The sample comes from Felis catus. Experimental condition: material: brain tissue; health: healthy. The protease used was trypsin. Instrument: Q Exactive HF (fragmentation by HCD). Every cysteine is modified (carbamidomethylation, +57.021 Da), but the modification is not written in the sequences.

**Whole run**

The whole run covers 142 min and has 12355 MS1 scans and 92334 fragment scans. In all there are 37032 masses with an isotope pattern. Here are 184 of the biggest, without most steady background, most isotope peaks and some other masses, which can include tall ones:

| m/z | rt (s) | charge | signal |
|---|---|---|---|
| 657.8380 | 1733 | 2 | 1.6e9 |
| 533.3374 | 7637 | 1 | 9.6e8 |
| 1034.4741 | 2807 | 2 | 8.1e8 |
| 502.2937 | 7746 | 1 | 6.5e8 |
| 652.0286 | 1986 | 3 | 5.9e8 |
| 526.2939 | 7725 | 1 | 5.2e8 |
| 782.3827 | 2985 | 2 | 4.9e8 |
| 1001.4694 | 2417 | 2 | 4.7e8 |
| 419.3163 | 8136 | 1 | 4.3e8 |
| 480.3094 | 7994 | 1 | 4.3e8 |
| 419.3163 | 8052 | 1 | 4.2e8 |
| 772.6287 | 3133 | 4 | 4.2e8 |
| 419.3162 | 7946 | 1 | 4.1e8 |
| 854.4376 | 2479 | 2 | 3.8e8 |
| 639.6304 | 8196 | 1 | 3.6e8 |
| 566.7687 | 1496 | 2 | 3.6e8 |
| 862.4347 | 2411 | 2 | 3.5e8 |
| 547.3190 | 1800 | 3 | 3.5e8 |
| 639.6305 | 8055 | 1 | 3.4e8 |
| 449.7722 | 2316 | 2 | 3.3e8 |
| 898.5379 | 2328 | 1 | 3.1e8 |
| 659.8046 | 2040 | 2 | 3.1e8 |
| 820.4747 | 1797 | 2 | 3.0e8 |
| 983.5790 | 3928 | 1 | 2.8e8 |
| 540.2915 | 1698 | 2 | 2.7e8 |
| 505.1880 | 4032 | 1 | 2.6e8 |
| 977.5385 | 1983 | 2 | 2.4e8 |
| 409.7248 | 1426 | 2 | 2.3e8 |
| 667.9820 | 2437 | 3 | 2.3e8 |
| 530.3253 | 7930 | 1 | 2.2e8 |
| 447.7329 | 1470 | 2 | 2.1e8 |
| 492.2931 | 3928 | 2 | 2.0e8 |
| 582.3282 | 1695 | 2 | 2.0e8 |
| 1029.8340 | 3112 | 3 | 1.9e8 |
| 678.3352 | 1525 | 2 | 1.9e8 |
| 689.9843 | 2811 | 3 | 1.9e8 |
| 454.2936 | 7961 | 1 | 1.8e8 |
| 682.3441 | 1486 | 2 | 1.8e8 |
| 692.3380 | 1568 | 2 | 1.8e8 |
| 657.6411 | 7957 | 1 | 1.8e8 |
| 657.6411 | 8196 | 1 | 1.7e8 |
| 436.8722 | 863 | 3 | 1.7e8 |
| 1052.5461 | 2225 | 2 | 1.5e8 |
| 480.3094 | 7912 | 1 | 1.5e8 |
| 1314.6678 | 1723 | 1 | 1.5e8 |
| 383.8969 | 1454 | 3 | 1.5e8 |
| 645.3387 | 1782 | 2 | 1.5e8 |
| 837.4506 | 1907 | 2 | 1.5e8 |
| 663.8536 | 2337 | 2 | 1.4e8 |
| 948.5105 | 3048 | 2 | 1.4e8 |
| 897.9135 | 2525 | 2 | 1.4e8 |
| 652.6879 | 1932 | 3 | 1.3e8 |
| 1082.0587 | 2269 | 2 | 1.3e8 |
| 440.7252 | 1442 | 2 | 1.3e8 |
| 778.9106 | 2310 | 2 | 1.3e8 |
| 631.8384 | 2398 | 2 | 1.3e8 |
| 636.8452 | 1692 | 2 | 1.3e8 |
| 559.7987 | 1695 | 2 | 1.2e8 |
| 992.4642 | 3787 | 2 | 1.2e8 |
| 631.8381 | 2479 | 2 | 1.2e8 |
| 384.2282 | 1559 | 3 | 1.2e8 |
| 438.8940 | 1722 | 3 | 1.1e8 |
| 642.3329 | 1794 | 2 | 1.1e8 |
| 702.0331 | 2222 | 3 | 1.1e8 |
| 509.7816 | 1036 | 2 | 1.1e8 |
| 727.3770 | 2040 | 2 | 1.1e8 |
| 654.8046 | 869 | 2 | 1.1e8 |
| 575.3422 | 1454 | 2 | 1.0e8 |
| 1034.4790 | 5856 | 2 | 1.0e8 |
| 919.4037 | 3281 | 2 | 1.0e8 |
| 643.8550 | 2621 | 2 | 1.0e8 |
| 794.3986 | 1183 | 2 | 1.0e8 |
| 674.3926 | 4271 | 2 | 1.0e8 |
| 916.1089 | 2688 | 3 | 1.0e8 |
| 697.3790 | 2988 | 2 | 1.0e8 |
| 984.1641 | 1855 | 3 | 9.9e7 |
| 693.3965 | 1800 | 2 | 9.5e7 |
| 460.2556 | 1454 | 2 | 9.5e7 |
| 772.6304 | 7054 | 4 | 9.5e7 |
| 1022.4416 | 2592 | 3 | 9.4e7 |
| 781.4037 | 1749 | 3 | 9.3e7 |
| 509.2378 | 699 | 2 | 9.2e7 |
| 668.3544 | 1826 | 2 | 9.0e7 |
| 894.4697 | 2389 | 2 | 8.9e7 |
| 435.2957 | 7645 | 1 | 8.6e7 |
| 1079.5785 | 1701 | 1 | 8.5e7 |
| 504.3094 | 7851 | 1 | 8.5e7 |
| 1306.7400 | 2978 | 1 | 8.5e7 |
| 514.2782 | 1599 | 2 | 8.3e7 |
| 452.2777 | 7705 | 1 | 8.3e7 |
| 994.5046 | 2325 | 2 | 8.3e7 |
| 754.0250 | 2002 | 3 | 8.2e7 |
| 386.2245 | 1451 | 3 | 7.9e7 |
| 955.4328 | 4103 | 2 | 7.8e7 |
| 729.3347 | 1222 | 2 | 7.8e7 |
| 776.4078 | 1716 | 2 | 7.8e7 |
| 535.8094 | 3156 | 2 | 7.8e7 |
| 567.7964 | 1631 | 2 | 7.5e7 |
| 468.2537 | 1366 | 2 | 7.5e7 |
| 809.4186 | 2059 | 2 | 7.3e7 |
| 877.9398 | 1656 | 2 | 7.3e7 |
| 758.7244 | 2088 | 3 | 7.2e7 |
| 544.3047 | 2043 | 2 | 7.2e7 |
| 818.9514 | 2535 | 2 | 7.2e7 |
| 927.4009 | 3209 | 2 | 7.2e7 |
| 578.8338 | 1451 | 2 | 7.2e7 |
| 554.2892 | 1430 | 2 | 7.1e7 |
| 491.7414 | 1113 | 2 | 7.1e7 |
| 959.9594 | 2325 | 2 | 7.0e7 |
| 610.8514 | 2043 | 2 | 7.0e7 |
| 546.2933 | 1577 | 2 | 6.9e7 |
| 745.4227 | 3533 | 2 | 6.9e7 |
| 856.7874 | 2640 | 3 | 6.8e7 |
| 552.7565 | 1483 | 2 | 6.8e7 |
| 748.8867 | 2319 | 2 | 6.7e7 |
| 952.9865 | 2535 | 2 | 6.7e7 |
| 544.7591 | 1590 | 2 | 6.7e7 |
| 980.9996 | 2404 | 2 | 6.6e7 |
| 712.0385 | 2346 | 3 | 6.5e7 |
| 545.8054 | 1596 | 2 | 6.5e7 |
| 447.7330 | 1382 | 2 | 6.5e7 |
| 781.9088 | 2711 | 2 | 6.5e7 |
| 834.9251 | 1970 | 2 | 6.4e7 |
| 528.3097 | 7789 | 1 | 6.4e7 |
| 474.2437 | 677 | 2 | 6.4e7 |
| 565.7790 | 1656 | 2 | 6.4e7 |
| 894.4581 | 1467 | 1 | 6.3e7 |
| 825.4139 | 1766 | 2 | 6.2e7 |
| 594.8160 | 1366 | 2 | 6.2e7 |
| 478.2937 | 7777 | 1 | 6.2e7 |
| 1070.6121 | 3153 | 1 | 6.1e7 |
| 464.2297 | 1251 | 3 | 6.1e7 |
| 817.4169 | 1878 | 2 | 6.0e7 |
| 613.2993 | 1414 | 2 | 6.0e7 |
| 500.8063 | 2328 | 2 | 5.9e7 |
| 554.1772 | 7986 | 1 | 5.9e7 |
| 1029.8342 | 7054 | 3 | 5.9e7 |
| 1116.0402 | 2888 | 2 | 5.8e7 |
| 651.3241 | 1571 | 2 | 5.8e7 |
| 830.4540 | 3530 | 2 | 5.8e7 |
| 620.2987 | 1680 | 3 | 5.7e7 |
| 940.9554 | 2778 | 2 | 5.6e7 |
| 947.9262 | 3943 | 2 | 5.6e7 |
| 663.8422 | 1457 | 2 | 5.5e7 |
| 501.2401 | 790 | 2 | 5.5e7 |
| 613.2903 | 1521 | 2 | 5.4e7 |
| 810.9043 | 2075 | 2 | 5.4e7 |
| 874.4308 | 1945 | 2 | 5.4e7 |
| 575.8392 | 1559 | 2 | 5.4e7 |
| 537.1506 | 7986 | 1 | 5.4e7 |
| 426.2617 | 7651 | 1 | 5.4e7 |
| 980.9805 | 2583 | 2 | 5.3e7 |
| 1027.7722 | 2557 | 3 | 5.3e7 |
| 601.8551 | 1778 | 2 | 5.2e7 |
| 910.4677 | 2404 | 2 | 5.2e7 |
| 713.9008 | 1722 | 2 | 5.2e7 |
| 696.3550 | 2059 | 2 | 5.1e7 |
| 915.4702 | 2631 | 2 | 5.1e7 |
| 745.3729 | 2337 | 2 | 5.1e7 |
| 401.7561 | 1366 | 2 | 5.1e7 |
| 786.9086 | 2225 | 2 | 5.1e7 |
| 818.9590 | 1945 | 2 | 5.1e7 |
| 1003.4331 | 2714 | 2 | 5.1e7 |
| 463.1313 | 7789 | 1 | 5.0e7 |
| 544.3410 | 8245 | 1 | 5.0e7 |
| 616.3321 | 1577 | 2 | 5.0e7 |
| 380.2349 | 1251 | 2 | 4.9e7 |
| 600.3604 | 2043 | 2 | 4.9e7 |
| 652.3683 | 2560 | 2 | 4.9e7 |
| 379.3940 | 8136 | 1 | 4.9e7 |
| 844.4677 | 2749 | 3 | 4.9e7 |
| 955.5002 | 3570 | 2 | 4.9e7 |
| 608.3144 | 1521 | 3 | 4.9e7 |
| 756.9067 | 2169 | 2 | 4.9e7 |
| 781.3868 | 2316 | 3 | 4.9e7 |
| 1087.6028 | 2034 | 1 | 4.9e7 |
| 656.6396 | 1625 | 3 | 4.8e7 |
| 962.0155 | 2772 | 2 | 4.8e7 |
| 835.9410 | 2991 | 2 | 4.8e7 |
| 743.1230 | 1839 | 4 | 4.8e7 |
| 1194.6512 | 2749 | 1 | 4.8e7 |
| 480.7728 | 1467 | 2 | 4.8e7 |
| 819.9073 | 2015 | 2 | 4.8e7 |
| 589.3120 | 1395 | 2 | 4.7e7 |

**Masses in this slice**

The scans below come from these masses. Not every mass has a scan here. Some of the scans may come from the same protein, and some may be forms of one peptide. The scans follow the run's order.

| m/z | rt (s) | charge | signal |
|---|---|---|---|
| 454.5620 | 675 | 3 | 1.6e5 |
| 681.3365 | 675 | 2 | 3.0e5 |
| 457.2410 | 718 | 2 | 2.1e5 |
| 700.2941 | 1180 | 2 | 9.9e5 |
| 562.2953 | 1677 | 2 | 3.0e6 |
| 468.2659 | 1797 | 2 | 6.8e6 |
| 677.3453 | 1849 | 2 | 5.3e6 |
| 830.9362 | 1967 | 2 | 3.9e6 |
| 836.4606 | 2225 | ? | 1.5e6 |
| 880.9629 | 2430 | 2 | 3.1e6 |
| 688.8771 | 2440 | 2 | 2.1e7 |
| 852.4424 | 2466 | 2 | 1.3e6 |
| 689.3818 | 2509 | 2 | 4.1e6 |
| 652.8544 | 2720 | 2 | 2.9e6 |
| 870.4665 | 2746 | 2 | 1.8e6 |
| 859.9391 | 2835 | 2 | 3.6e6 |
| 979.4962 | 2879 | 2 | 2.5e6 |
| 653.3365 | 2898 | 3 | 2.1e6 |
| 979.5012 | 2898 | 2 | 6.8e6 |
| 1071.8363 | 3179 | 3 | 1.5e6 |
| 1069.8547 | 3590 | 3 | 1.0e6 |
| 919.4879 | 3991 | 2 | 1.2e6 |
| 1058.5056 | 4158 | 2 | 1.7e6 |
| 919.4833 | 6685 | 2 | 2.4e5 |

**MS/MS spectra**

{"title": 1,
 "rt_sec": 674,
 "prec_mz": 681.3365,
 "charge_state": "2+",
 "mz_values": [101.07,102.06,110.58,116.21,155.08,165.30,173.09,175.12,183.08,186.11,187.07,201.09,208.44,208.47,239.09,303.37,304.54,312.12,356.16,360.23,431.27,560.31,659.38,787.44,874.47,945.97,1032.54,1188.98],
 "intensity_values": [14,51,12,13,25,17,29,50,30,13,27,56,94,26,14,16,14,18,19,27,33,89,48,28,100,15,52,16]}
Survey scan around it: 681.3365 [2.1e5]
Peak labels: y1 at 175.12, y3 at 360.23, y4 at 431.27, y5 at 560.31, y6 at 659.38, y7 at 787.44, y8 at 874.47, y10 at 1032.54, b2 at 201.09, b2-18 at 183.08, b3-18 at 312.12, a1 at 102.06, a2 at 173.09, int EG at 187.07, Q immonium at 101.07
Best candidate: EAEGTSQVEAGKR, probability 0.99

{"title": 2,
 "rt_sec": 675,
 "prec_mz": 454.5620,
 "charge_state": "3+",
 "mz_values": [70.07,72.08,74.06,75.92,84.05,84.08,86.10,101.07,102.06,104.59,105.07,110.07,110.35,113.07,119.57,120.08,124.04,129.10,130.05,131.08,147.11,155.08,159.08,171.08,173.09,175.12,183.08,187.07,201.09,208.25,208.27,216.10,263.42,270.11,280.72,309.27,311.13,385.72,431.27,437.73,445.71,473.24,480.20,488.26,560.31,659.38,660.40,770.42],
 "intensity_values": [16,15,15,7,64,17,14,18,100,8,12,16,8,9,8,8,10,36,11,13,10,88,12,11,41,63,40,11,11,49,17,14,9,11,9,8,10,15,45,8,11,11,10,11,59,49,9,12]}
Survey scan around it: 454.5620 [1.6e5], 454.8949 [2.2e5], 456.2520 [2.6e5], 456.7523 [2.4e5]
The same neutral mass as scan 1, in a different charge state and at about the same time. Shared peaks include that scan's b2, y1, y4, y5 and y6.
Peak labels: y1 at 175.12, y4 at 431.27, y5 at 560.31, y6 at 659.38, y8(2+) at 437.73, y9(2+) at 488.26, b2 at 201.09, y7-17 at 770.42, y7-17(2+) at 385.72, b2-18 at 183.08, a1 at 102.06, a2 at 173.09, int GT-28 at 131.08, int GT at 159.08, int EG at 187.07, int SQ at 216.10, V immonium at 72.08, T immonium at 74.06, E-18 immonium at 84.05, K-17 immonium at 84.08, Q immonium at 101.07
Best candidate: EAEGTSQVEAGKR, probability 0.99

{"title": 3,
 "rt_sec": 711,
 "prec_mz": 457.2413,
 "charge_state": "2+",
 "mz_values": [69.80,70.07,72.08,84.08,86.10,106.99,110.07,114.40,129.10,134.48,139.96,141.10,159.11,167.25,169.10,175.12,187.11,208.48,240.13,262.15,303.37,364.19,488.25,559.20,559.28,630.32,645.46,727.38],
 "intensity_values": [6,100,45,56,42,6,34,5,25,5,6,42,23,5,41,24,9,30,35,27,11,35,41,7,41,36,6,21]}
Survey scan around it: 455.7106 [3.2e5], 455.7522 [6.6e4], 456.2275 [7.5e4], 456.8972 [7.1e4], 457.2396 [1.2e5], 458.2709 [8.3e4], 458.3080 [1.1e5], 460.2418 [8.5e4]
Peak labels: y1 at 175.12, y2 at 262.15, y4 at 488.25, y5 at 559.28, y6 at 630.32, y7 at 727.38, y7(2+) at 364.19, b2 at 187.11, b2-18 at 169.10, a2 at 159.11, int PAA at 240.13, P immonium at 70.07, V immonium at 72.08
Best candidate: VSPAAPESR, probability 0.99

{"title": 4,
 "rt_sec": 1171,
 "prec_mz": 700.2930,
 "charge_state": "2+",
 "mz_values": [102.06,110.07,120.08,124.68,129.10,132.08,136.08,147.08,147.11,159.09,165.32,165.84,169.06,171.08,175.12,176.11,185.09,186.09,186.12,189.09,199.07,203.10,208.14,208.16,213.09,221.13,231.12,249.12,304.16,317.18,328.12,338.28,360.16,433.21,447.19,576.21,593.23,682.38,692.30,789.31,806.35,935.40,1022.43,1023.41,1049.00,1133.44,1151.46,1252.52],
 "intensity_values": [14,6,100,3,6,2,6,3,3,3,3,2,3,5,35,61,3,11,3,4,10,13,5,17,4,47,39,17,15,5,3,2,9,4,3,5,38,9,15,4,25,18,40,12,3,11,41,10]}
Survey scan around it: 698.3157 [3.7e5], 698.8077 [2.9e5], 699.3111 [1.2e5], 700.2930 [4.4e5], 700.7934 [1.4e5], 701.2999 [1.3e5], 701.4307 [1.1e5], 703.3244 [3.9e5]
Peak labels: y1 at 175.12, y2 at 304.16, y3 at 433.21, y4 at 593.23, y5 at 692.30, y6 at 806.35, y7 at 935.40, y8 at 1022.43, y9 at 1151.46, y10 at 1252.52, b2 at 249.12, y4-17 at 576.21, y6-17 at 789.31, y9-18 at 1133.44, b2-18 at 231.12, b3-18 at 360.16, b4-18 at 447.19, a2 at 221.13, E immonium at 102.06, F immonium at 120.08
Best candidate: FTESENVCEER, probability 0.99

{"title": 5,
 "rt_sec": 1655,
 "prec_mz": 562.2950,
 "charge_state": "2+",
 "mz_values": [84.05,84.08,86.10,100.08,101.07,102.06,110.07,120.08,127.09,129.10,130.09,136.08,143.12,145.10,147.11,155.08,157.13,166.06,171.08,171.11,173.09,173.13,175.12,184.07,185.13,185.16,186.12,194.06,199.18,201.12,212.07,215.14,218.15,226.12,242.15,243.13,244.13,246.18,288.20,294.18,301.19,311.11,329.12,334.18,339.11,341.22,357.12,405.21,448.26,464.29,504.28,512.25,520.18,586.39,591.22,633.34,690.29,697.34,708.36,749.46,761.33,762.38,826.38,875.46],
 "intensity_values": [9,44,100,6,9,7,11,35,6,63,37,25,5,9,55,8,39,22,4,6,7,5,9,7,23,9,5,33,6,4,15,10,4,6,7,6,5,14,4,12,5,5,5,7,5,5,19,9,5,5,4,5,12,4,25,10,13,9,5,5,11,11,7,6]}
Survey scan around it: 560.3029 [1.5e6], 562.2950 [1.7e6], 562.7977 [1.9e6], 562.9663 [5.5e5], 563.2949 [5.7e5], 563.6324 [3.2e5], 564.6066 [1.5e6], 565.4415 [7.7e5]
Peak labels: y1 at 147.11, y2 at 218.15, y4 at 512.25, y6 at 697.34, y7 at 826.38, b2 at 185.13, y1-18 at 129.10, y1-17 at 130.09, y2-17 at 201.12, y3-64 at 301.19, y4-64 at 448.26, y6-64 at 633.34, y7-64 at 762.38, y8-64 at 875.46, a2 at 157.13, E-18 immonium at 84.05, K-17 immonium at 84.08, L/I immonium at 86.10, Q immonium at 101.07, E immonium at 102.06, F immonium at 120.08
Best candidate: ALIEGQFM[+15.9949]AK, probability 0.99

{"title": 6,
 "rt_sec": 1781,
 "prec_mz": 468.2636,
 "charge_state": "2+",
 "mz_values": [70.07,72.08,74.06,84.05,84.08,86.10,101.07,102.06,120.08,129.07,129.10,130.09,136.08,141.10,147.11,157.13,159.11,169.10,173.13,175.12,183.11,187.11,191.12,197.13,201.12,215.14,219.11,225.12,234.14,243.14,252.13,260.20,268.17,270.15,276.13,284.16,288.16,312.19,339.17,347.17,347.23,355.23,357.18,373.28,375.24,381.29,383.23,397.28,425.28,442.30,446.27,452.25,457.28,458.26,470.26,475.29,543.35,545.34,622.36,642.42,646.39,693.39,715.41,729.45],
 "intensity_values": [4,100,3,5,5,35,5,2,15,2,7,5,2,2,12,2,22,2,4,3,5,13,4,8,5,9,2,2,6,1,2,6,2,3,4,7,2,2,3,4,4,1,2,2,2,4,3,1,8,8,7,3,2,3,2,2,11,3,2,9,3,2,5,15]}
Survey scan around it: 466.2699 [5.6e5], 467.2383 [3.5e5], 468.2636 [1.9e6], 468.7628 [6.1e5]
Peak labels: y1 at 147.11, y2 at 234.14, y3 at 347.23, y4 at 475.29, y5 at 622.36, y6 at 693.39, b2 at 243.14, y1-18 at 129.10, y1-17 at 130.09, y4-18 at 457.28, y4-17 at 458.26, b2-18 at 225.12, a1 at 102.06, a2 at 215.14, int AFQ at 347.17, E-18 immonium at 84.05, K-17 immonium at 84.08, L/I immonium at 86.10, Q immonium at 101.07, F immonium at 120.08
Best candidate: ELAFQISK, probability 0.95

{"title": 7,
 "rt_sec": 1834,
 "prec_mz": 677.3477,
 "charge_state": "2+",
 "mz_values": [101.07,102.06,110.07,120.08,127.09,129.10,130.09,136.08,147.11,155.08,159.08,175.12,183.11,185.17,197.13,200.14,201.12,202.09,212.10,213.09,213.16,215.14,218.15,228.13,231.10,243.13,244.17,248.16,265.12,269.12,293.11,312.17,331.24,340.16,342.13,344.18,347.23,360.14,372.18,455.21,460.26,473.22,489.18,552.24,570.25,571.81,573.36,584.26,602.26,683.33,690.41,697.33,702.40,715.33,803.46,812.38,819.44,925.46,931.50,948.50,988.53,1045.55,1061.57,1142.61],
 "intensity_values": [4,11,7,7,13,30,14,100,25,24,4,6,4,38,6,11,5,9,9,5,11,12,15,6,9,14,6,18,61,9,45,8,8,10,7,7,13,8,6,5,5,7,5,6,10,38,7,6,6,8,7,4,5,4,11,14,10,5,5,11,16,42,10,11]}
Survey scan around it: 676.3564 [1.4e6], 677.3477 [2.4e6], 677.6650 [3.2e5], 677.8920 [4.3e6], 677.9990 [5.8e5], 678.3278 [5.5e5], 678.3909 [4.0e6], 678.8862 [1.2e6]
Peak labels: y1 at 147.11, y2 at 248.16, y3 at 347.23, y6 at 690.41, y7 at 819.44, y8 at 948.50, y9 at 1061.57, b2 at 293.11, y1-18 at 129.10, y1-17 at 130.09, a2 at 265.12, int EET-18 at 342.13, int TEI at 344.18, int EET at 360.14, int ELE at 372.18, int LEET at 473.22, int EETE at 489.18, E immonium at 102.06, Y immonium at 136.08
Best candidate: YELEETEIVTK, probability 0.99

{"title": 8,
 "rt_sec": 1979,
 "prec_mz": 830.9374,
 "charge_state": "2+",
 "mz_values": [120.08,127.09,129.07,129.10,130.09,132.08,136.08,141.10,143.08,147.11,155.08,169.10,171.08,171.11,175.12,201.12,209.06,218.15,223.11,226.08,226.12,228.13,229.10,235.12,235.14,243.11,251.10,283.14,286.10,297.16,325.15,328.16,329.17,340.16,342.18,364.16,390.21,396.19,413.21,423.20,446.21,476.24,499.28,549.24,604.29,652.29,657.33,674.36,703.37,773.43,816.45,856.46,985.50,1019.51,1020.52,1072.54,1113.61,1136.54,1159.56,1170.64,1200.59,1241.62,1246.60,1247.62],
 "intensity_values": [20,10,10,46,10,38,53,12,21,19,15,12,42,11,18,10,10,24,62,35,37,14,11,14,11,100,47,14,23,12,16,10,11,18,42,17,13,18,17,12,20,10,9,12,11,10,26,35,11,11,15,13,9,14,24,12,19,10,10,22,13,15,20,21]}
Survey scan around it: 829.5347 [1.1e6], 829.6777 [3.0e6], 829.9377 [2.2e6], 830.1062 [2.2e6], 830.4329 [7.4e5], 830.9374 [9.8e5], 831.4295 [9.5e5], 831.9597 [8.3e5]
Peak labels: y1 at 147.11, y2 at 218.15, y4 at 476.24, y5 at 604.29, y6 at 703.37, y7 at 816.45, y10 at 1113.61, y11 at 1170.64, b4 at 328.16, y1-17 at 130.09, y2-17 at 201.12, a2 at 129.10, Y immonium at 136.08
Best candidate: VGGNYGPTVLVQEEAK, probability 0.99

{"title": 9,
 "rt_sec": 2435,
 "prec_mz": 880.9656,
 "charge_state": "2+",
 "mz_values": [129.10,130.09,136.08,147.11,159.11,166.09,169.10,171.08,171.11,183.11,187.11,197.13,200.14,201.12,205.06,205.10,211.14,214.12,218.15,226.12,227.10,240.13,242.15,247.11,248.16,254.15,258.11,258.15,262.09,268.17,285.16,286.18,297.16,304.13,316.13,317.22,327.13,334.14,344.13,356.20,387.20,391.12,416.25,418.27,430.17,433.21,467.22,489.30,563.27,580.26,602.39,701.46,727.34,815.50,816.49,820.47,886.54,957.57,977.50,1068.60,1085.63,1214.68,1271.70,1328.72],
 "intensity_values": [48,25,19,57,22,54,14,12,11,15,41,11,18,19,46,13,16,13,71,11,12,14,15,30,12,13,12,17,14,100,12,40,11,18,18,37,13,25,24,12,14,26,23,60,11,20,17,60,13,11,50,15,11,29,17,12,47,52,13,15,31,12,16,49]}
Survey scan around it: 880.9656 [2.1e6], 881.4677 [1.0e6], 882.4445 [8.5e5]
Peak labels: y1 at 147.11, y2 at 218.15, y3 at 317.22, y4 at 418.27, y5 at 489.30, y6 at 602.39, y7 at 701.46, y8 at 815.50, y9 at 886.54, y10 at 957.57, y11 at 1085.63, y12 at 1214.68, y13 at 1271.70, y14 at 1328.72, b2 at 187.11, b3 at 286.18, b4 at 433.21, y1-18 at 129.10, y1-17 at 130.09, y2-18 at 200.14, y2-17 at 201.12, y11-17 at 1068.60, b2-18 at 169.10, b3-18 at 268.17, a2 at 159.11, int VA at 171.11, int M[+15.9949]G at 205.06, int NV at 214.12, int VM[+15.9949] at 247.11, int EQ at 258.11, int M[+15.9949]GG at 262.09, int ANV at 285.16, int SVM[+15.9949]-18 at 316.13, int SVM[+15.9949] at 334.14, int AANV at 356.20
Best candidate: VSVM[+15.9949]GGEQAANVLATVAK, probability 0.99

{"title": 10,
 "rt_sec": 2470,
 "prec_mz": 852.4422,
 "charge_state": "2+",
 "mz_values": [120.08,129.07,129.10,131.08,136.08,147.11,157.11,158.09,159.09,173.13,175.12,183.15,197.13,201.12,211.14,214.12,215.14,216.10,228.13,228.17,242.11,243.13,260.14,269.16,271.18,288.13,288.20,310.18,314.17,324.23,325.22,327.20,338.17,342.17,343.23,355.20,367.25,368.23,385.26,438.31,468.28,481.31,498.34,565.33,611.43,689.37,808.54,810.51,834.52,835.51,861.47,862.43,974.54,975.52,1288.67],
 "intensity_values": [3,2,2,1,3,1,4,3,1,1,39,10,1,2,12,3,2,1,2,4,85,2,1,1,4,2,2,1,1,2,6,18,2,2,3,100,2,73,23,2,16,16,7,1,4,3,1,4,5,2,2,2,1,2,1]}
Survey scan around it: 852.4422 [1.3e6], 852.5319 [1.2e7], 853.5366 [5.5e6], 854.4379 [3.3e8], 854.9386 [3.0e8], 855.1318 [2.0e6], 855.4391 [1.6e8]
Peak labels: y1 at 175.12, y6 at 689.37, y8 at 861.47, y9 at 974.54, y12 at 1288.67, b2 at 288.13, y1-18 at 157.11, y1-17 at 158.09, a2 at 260.14, F immonium at 120.08, W immonium at 159.09
Best candidate: TWQAQDLATPQAFAR, probability 0.70; KQSESVEERVEQVR isolated at M+1, probability 0.05

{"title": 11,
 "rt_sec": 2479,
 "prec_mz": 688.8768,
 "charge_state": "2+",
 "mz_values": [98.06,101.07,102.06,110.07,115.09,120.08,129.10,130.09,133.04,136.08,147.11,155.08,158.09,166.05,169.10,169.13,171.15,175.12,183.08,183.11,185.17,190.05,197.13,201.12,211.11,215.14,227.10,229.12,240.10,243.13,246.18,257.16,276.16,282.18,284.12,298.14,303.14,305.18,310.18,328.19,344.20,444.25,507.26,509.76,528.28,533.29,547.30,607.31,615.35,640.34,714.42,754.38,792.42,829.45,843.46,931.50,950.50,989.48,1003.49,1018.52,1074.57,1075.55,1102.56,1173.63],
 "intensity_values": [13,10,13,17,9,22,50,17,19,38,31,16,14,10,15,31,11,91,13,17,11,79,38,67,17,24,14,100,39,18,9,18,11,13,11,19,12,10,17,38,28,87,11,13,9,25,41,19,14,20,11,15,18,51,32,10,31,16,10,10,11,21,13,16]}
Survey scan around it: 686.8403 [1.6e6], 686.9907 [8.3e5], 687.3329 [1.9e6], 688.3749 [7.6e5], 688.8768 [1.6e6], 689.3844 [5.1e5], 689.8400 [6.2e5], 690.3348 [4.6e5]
Peak labels: y1 at 147.11, y2 at 276.16, y4 at 444.25, y5 at 607.31, y6 at 754.38, y8 at 950.50, b2 at 229.12, b3 at 328.19, y1-18 at 129.10, y1-17 at 130.09, y11-18(2+) at 615.35, b2-18 at 211.11, b3-18 at 310.18, a1 at 102.06, a2 at 201.12, int PAE at 298.14, int PVF at 344.20, int PVFY at 507.26, F immonium at 120.08, Y immonium at 136.08
Best candidate: EVVVPVFYPAEK, probability 0.99

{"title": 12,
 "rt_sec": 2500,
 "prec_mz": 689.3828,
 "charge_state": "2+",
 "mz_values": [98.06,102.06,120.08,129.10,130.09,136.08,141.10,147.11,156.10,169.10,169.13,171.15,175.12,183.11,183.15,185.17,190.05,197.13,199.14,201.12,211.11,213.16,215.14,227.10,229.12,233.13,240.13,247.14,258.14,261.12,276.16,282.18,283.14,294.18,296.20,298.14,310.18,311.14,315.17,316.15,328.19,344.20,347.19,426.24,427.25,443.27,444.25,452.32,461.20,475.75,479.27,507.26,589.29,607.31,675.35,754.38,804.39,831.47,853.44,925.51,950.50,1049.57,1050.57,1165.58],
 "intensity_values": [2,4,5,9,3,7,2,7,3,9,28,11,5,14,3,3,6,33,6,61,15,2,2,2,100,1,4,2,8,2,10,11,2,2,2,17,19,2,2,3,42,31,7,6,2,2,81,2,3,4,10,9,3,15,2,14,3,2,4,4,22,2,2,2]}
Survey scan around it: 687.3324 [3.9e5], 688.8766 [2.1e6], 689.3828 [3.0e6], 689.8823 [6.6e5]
Peak labels: y1 at 147.11, y2 at 276.16, y3 at 347.19, y4 at 444.25, y5 at 607.31, y6 at 754.38, y7 at 853.44, y8 at 950.50, y8(2+) at 475.75, y9 at 1049.57, b2 at 229.12, b3 at 328.19, y1-18 at 129.10, y1-17 at 130.09, y2-18 at 258.14, y4-18 at 426.24, b2-18 at 211.11, b3-18 at 310.18, a1 at 102.06, a2 at 201.12, int PA-28 at 141.10, int PA at 169.10, int VP-28 at 169.13, int VV-28 at 171.15, int VP at 197.13, int VV at 199.14, int YP-28 at 233.13, int VF at 247.14, int YP at 261.12, int FY-28 at 283.14, int VVP at 296.20, int PAE at 298.14, int FY at 311.14, int PVF at 344.20, int VPVF at 443.27, int YPAE at 461.20, int PVFY at 507.26, int PVFYPA at 675.35, F immonium at 120.08, Y immonium at 136.08, y9 13C at 1050.57
Best candidate: EVVVPVFYPAEK isolated at M+1, probability 0.99

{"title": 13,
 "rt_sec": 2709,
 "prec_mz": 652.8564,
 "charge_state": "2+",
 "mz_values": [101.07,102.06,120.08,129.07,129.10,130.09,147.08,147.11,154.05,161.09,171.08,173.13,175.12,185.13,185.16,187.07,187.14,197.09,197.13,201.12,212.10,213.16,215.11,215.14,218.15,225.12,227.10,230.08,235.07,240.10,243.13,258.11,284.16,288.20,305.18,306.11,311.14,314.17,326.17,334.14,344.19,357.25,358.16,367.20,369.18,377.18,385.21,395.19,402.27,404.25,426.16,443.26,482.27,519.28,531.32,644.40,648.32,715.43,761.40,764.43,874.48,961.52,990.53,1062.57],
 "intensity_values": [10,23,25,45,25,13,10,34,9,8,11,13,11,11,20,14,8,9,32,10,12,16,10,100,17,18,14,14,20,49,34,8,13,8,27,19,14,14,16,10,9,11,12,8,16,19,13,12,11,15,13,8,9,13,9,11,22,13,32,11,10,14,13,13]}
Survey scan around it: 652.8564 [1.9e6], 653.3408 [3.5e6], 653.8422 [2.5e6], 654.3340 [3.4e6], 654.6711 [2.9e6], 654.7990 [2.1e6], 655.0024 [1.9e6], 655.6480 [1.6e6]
Peak labels: y1 at 147.11, y2 at 218.15, y3 at 305.18, y4 at 404.25, y5 at 519.28, y6 at 648.32, y7 at 761.40, y8 at 874.48, y9 at 961.52, y10 at 1062.57, b2 at 243.13, y1-18 at 129.10, y1-17 at 130.09, y2-17 at 201.12, b2-18 at 225.12, b3-18 at 326.17, a1 at 102.06, a2 at 215.14, int LED at 358.16
Best candidate: ELTSLLEDVSAK, probability 0.99
Looks chimeric with: EQADFAIEALAK, charge 2, m/z 653.34; its peaks: b2 at 258.11, y4 at 402.27, y5 at 531.32, y6 at 644.40, y7 at 715.43

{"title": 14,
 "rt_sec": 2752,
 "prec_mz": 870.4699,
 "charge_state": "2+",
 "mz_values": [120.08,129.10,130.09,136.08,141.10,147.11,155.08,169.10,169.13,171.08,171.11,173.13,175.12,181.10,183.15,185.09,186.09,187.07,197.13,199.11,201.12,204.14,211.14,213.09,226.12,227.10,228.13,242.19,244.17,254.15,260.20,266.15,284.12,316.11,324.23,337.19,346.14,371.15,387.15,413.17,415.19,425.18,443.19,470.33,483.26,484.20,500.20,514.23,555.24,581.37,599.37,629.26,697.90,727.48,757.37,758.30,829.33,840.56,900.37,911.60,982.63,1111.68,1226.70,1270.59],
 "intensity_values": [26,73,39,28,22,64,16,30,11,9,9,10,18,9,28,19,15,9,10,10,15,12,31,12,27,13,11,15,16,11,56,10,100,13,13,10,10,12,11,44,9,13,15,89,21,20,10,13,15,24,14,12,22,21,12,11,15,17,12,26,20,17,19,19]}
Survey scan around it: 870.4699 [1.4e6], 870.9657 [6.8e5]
Peak labels: y1 at 147.11, y2 at 260.20, y4 at 470.33, y5 at 599.37, y6 at 727.48, y7 at 840.56, y8 at 911.60, y9 at 982.63, y10 at 1111.68, y11 at 1226.70, y13(2+) at 697.90, b3 at 346.14, b4 at 443.19, b5 at 514.23, b6 at 629.26, b7 at 758.30, b8 at 829.33, b9 at 900.37, b12 at 1270.59, y1-18 at 129.10, y1-17 at 130.09, y2-18 at 242.19, y5-18 at 581.37, b4-18 at 425.18, int PA-28 at 141.10, int PA at 169.10, int PI-28 at 183.15, int SP at 185.09, int AD at 187.07, int EP-28 at 199.11, int PI at 211.14, int EP at 227.10, int PAD at 284.12, int ADE at 316.11, int PII at 324.23, int ADEA at 387.15, int PADE at 413.17, int PADEA at 484.20, int PADEAA at 555.24, F immonium at 120.08
Best candidate: [-17.0265]-QFSPADEAALKEPIIK, probability 0.99

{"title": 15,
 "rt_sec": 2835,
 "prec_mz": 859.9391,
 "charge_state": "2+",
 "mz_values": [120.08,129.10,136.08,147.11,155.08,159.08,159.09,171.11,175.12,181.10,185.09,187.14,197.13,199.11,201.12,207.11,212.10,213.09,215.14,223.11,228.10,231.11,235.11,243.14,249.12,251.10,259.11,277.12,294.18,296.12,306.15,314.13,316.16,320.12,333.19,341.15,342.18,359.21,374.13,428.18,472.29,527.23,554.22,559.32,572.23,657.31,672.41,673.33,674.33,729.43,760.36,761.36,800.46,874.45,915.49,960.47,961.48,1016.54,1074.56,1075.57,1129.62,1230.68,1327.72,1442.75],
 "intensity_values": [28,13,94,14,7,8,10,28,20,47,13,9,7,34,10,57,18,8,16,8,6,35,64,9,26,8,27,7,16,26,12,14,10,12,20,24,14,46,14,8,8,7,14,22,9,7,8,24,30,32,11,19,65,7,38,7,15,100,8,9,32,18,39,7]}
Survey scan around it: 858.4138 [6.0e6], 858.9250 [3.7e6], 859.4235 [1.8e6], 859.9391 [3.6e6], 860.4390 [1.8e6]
Peak labels: y1 at 175.12, y3 at 359.21, y4 at 472.29, y5 at 559.32, y6 at 672.41, y7 at 729.43, y8 at 800.46, y9 at 915.49, y10 at 1016.54, y11 at 1129.62, y12 at 1230.68, y13 at 1327.72, y14 at 1442.75, b2 at 277.12, b2-18 at 259.11, b3-18 at 374.13, b5-18 at 572.23, a2 at 249.12, int GL at 171.11, int PT-18 at 181.10, int PS at 185.09, int TI-28 at 187.14, int TI-18 at 197.13, int PT at 199.11, int LS at 201.12, int DP at 213.09, int TI at 215.14, int DPT-18 at 296.12, int DPT at 314.13, F immonium at 120.08
Best candidate: EFDPTITDAGLSLPSR, probability 0.99
Looks chimeric with: YAASSYLSLSPNEWK, charge 2, m/z 858.42; its peaks: y1 at 147.11, b2 at 235.11, b3 at 306.15, y2 at 333.19, y5 at 673.33, y6 at 760.36, y8 at 960.47

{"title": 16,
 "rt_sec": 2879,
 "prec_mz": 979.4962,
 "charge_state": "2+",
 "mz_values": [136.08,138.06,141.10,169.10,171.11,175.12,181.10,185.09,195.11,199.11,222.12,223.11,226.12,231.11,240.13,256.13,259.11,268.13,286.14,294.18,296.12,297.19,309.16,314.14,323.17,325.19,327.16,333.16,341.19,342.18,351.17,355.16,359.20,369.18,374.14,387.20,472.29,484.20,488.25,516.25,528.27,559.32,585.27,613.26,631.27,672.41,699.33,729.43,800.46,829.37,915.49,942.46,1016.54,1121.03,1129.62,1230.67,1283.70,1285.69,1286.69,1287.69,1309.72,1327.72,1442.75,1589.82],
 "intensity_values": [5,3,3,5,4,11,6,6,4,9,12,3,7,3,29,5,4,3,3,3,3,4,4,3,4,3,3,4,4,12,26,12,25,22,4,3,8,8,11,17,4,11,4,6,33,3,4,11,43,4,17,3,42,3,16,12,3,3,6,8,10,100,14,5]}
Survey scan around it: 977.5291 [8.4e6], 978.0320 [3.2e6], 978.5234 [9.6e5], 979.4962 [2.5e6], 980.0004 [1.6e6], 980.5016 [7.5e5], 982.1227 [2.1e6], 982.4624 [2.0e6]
Compared with scan 15, this peptide measures about 239.11 Da heavier. Shared peaks include that scan's y7, y8, y9, y10, y11, y12, y13 and y14. Shifted by that mass: scan 15's b2 to 516.25 (b4 here).
Peak labels: y1 at 175.12, y3 at 359.20, y4 at 472.29, y5 at 559.32, y6 at 672.41, y7 at 729.43, y8 at 800.46, y9 at 915.49, y10 at 1016.54, y11 at 1129.62, y12 at 1230.67, y13 at 1327.72, y14 at 1442.75, y15 at 1589.82, b2 at 240.13, b3 at 369.18, b4 at 516.25, b5 at 631.27, b7 at 829.37, b8 at 942.46, y3-17 at 342.18, y13-18 at 1309.72, b2-18 at 222.12, b2-17 at 223.11, b3-18 at 351.17, b5-18 at 613.26, a4 at 488.25, int GL at 171.11, int PT-18 at 181.10, int PS at 185.09, int PT at 199.11, int DPT-18 at 296.12, int DPT at 314.14, int PTITD at 528.27
Best candidate: [-17.0265]-QKEFDPTITDAGLSLPSR, probability 0.99

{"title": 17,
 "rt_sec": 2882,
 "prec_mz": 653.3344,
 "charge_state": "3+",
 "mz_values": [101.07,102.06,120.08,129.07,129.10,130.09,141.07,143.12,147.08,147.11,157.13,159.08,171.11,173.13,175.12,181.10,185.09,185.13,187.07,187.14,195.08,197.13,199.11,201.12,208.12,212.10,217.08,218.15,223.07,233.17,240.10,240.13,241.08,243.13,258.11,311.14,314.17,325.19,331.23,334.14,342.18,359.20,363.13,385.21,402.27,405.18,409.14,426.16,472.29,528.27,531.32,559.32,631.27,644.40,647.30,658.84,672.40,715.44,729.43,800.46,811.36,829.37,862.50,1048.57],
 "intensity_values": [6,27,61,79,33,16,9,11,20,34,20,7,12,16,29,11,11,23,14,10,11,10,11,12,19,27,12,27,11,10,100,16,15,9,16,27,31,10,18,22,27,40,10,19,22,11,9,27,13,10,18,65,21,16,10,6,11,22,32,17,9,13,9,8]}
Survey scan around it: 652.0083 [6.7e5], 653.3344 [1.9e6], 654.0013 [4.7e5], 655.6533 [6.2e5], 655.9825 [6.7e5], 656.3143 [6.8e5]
Same neutral mass as scan 16, at another charge and at about the same time. Shared peaks include that scan's b7, y1, y3, y4, y5, y6, y7 and y8.
Peak labels: y1 at 175.12, y3 at 359.20, y4 at 472.29, y5 at 559.32, y6 at 672.40, y7 at 729.43, y8 at 800.46, b2 at 240.13, b3(2+) at 185.09, b5 at 631.27, b7 at 829.37, y3-17 at 342.18, b7-18 at 811.36, int SLPS at 385.21, Q immonium at 101.07, E immonium at 102.06, F immonium at 120.08
Best candidate: [-17.0265]-QKEFDPTITDAGLSLPSR, probability 0.99

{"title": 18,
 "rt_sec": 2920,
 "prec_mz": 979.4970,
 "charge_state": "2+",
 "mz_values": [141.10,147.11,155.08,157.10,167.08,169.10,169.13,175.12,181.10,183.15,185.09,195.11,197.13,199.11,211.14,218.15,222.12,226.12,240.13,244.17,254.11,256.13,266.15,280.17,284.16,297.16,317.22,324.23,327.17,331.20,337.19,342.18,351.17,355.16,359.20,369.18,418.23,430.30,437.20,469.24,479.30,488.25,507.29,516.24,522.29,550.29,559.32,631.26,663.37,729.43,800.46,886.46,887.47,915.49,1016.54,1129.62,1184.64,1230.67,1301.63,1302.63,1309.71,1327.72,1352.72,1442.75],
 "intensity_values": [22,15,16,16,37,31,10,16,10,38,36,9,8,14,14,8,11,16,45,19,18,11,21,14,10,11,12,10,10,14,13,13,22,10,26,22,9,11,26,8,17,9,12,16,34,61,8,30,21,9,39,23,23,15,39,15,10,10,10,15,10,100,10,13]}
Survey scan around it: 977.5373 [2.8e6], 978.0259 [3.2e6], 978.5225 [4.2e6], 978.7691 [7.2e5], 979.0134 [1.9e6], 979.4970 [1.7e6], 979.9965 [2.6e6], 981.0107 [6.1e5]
The same precursor as scan 16. Recurring here: that scan's y7, y8, y9, y10, y11, y12, y13 and y14.
Peak labels: y1 at 175.12, y3 at 359.20, y5 at 559.32, y7 at 729.43, y8 at 800.46, y9 at 915.49, y10 at 1016.54, y11 at 1129.62, y12 at 1230.67, y13 at 1327.72, y14 at 1442.75, b2 at 240.13, b3 at 369.18, b4 at 516.24, y3-17 at 342.18, y13-18 at 1309.71, b2-18 at 222.12, b3-18 at 351.17, a4 at 488.25
Best candidate: [-17.0265]-QKEFDPTITDAGLSLPSR, probability 0.99

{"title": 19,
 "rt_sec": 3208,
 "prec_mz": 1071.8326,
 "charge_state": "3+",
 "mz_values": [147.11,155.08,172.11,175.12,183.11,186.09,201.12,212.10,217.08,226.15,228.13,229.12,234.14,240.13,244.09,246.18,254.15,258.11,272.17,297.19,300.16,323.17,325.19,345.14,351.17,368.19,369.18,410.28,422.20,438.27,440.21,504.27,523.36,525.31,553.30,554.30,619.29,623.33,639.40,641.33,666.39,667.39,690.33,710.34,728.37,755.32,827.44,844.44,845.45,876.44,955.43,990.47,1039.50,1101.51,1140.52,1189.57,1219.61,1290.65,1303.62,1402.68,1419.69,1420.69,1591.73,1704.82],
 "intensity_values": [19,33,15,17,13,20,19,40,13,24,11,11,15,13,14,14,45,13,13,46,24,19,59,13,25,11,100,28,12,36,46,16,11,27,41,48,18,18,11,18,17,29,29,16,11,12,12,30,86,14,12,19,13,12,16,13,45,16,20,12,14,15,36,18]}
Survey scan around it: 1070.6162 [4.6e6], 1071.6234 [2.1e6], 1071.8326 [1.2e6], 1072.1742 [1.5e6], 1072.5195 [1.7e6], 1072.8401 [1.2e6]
Peak labels: y1 at 147.11, y2 at 246.18, y4 at 504.27, y5 at 619.29, y6 at 690.33, y8 at 876.44, y9 at 990.47, y11 at 1189.57, y12 at 1303.62, y13 at 1402.68, b2 at 240.13, b3 at 368.19, b6 at 755.32, b8 at 955.43, b10 at 1140.52, b3-17 at 351.17
Best candidate: [-17.0265]-QKQEEESLGQVTDQVEVNAQNSVADEEVK, probability 0.99

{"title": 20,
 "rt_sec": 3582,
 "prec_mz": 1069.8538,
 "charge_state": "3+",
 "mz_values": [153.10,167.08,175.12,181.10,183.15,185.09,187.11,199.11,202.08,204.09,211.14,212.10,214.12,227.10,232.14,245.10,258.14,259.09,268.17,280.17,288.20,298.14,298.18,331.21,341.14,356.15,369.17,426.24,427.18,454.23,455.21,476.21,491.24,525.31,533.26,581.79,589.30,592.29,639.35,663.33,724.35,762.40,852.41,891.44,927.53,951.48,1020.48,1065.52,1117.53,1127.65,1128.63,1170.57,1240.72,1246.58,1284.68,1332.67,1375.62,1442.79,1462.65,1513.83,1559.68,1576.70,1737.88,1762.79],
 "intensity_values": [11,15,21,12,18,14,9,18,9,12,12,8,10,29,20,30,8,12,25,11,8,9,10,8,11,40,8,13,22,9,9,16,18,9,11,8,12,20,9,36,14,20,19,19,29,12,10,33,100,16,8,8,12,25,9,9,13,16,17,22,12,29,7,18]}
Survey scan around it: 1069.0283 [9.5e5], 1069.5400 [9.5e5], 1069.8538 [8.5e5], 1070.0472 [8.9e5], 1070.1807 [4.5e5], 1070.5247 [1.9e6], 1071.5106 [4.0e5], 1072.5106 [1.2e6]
Peak labels: y1 at 175.12, y2 at 232.14, y3 at 331.21, y4 at 491.24, y5 at 592.29, y6 at 663.33, y7 at 762.40, y8 at 891.44, y9 at 1020.48, y10 at 1117.53, y11 at 1246.58, y12 at 1375.62, y13 at 1462.65, y14 at 1576.70, y16 at 1762.79, b3 at 298.14, b4 at 427.18, b7 at 724.35, b8 at 852.41, b9 at 951.48, b10 at 1065.52, b13 at 1332.67, y14-17 at 1559.68, int PS-18 at 167.08, int PL-28 at 183.15, int PS at 185.09, int SV at 187.11, int NS at 202.08, int PL at 211.14, int NP at 212.10, int VN at 214.12, int GIS at 258.14, int EE at 259.09, int PLG at 268.17, int PSI-18 at 280.17, int PSI at 298.18, int PEE at 356.15, int PEEV at 455.21, int PSIQVN at 639.35
Best candidate: APEEPSIQVNPLGISVNSEEPEEVATCVGR, probability 0.99
Looks chimeric with: EPTPSIASDISLPIATQELR, charge 2, m/z 1069.55; its peaks: b2 at 227.10, y2 at 288.20, y8 at 927.53, y10 at 1127.65, y11 at 1240.72, y13 at 1442.79, y14 at 1513.83

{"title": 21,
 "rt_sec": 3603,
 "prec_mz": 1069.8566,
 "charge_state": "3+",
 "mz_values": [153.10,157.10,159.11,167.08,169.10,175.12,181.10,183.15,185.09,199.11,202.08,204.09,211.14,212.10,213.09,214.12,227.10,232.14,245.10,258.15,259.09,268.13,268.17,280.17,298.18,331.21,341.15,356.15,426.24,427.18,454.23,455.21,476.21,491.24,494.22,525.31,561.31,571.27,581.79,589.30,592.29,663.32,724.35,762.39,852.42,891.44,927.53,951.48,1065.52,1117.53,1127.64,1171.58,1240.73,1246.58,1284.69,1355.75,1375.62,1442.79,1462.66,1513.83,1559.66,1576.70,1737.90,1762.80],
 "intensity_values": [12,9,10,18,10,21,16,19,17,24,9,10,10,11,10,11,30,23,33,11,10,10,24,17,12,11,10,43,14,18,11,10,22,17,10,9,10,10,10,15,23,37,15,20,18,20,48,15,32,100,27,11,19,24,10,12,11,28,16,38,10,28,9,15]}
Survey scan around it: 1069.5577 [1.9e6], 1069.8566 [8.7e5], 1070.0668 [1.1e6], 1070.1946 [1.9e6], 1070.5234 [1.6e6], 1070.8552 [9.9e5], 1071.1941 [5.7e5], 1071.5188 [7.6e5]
The same precursor as scan 20 and at about the same time. The peaks in common include scan 20's y7, y8, y10, y11, y12, y13, y14 and y16.
Peak labels: y1 at 175.12, y2 at 232.14, y3 at 331.21, y4 at 491.24, y5 at 592.29, y6 at 663.32, y7 at 762.39, y8 at 891.44, y10 at 1117.53, y11 at 1246.58, y12 at 1375.62, y13 at 1462.66, y14 at 1576.70, y16 at 1762.80, b2 at 169.10, b7 at 724.35, b8 at 852.42, b9 at 951.48, b10 at 1065.52, y14-17 at 1559.66, int VG at 157.10, int PS-18 at 167.08, int PL-28 at 183.15, int PS at 185.09, int NS at 202.08, int PL at 211.14, int NP at 212.10, int VN at 214.12, int GIS at 258.15, int EE at 259.09, int PLG at 268.17, int PSI-18 at 280.17, int PSI at 298.18, int PEE at 356.15, int PSIQ at 426.24, int PEEV at 455.21, int PSIQV at 525.31
Best candidate: APEEPSIQVNPLGISVNSEEPEEVATCVGR, probability 0.99
Looks chimeric with: EPTPSIASDISLPIATQELR, charge 2, m/z 1069.55; its peaks: b2 at 227.10, y8 at 927.53, y10 at 1127.64, y11 at 1240.73, y12 at 1355.75, y13 at 1442.79, y14 at 1513.83

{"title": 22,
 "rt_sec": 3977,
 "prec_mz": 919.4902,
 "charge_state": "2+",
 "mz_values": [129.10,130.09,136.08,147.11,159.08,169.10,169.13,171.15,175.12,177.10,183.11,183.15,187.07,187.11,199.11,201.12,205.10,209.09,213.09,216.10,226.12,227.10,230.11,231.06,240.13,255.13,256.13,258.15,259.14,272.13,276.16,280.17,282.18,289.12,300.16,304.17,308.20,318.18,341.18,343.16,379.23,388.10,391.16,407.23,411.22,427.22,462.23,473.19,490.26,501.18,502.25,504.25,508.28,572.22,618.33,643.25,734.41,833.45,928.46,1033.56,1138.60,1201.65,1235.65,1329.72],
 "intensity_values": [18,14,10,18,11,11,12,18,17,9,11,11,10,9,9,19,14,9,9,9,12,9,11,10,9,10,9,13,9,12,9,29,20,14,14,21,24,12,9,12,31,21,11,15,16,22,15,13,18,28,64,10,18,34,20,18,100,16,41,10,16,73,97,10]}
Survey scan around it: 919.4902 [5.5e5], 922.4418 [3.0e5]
Peak labels: y1 at 147.11, y2 at 276.16, y4 at 502.25, y8 at 928.46, y10 at 1138.60, y11 at 1235.65, y11(2+) at 618.33, b2 at 187.07, b4 at 343.16, y1-18 at 129.10, y1-17 at 130.09, a2 at 159.08, a3 at 258.15, int DVG at 272.13, int VGF at 304.17, int LPP at 308.20, int GFL at 318.18, int PTLD at 427.22
Best candidate: ADVGFLPPLPTLDPEEK, probability 0.99

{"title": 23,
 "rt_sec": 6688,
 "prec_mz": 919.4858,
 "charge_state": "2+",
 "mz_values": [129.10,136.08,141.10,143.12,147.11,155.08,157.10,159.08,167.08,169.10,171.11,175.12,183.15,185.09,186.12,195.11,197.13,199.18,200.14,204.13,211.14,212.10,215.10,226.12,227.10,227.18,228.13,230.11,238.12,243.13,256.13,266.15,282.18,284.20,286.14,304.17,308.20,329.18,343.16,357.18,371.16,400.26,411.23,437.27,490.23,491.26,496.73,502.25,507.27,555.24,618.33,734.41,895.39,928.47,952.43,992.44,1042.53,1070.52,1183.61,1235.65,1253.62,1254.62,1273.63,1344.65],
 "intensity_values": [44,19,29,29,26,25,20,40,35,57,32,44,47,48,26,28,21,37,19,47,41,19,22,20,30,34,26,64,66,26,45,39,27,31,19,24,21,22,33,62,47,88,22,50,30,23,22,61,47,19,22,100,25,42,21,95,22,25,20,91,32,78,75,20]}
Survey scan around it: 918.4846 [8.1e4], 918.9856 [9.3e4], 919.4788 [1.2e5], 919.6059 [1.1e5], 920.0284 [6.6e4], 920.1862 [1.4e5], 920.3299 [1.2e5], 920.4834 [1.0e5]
The same precursor as scan 22, but 45 min later. Shared peaks include that scan's b4, y1, y4, y8, y11 and y11(2+).
Peak labels: y1 at 147.11, y4 at 502.25, y8 at 928.47, y11 at 1235.65, y11(2+) at 618.33, b3 at 286.14, b4 at 343.16, b5 at 490.23, y1-18 at 129.10, a2 at 159.08
Best candidate: ADVGFLPPLPTLDPEEK, probability 0.90

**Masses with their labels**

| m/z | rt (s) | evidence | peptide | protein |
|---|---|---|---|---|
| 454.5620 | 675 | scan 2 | EAEGTSQVEAGKR | CALD1 |
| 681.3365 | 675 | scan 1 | EAEGTSQVEAGKR | CALD1 |
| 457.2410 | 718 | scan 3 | VSPAAPESR | MCAM |
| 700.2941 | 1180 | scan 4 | FTESENVCEER | AFM |
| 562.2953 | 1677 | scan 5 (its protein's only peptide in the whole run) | ALIEGQFM[+15.9949]AK | XYLB (rests on one peptide) |
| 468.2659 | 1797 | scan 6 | ELAFQISK | DDX39B |
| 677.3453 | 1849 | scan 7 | YELEETEIVTK | CALD1 |
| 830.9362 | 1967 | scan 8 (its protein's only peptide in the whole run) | VGGNYGPTVLVQEEAK | BCAT2 (rests on one peptide) |
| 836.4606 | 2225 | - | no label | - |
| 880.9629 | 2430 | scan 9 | VSVM[+15.9949]GGEQAANVLATVAK | MCCC2 |
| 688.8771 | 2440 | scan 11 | EVVVPVFYPAEK | MCAM |
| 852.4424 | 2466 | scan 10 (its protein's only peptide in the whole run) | TWQAQDLATPQAFAR (uncertain) | SIRT5, if the peptide is right (rests on one peptide) |
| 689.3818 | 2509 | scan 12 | EVVVPVFYPAEK isolated at M+1 | MCAM |
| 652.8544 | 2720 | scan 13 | ELTSLLEDVSAK | AFM |
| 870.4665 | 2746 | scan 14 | [-17.0265]-QFSPADEAALKEPIIK | MCCC2 |
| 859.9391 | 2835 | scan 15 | EFDPTITDAGLSLPSR | CALD1 |
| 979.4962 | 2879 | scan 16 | [-17.0265]-QKEFDPTITDAGLSLPSR | CALD1 |
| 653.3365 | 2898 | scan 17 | [-17.0265]-QKEFDPTITDAGLSLPSR | CALD1 |
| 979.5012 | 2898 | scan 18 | [-17.0265]-QKEFDPTITDAGLSLPSR | CALD1 |
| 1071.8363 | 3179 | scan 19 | [-17.0265]-QKQEEESLGQVTDQVEVNAQNSVADEEVK | CALD1 |
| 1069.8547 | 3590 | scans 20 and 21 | APEEPSIQVNPLGISVNSEEPEEVATCVGR | MCAM |
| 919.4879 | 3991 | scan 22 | ADVGFLPPLPTLDPEEK | AFM |
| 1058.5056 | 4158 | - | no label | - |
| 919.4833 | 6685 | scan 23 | ADVGFLPPLPTLDPEEK | AFM |

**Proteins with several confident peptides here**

- Scans 1, 2, 7, 15, 16, 17, 18 and 19: 5 peptides of Caldesmon 1 (CALD1, A0ABI7WYJ1). These scans cover residues 122-150, 188-205, 230-240 and 520-532 of its 790 residues.
- Scans 3, 11, 12, 20 and 21: 3 peptides of Melanoma cell adhesion molecule (MCAM, A0ABI7YS27). These scans cover residues 313-342, 418-429 and 554-562 of its 802 residues.
- Scans 4, 13, 22 and 23: 3 peptides of Albumin domain-containing protein (AFM, A0ABI7XHI1). These scans cover residues 131-147, 254-265 and 333-343 of its 601 residues.
- Scans 9 and 14: 2 peptides of methylcrotonoyl-CoA carboxylase (MCCC2, A0ABI8ABF5). These scans cover residues 512-529 and 538-553 of its 605 residues.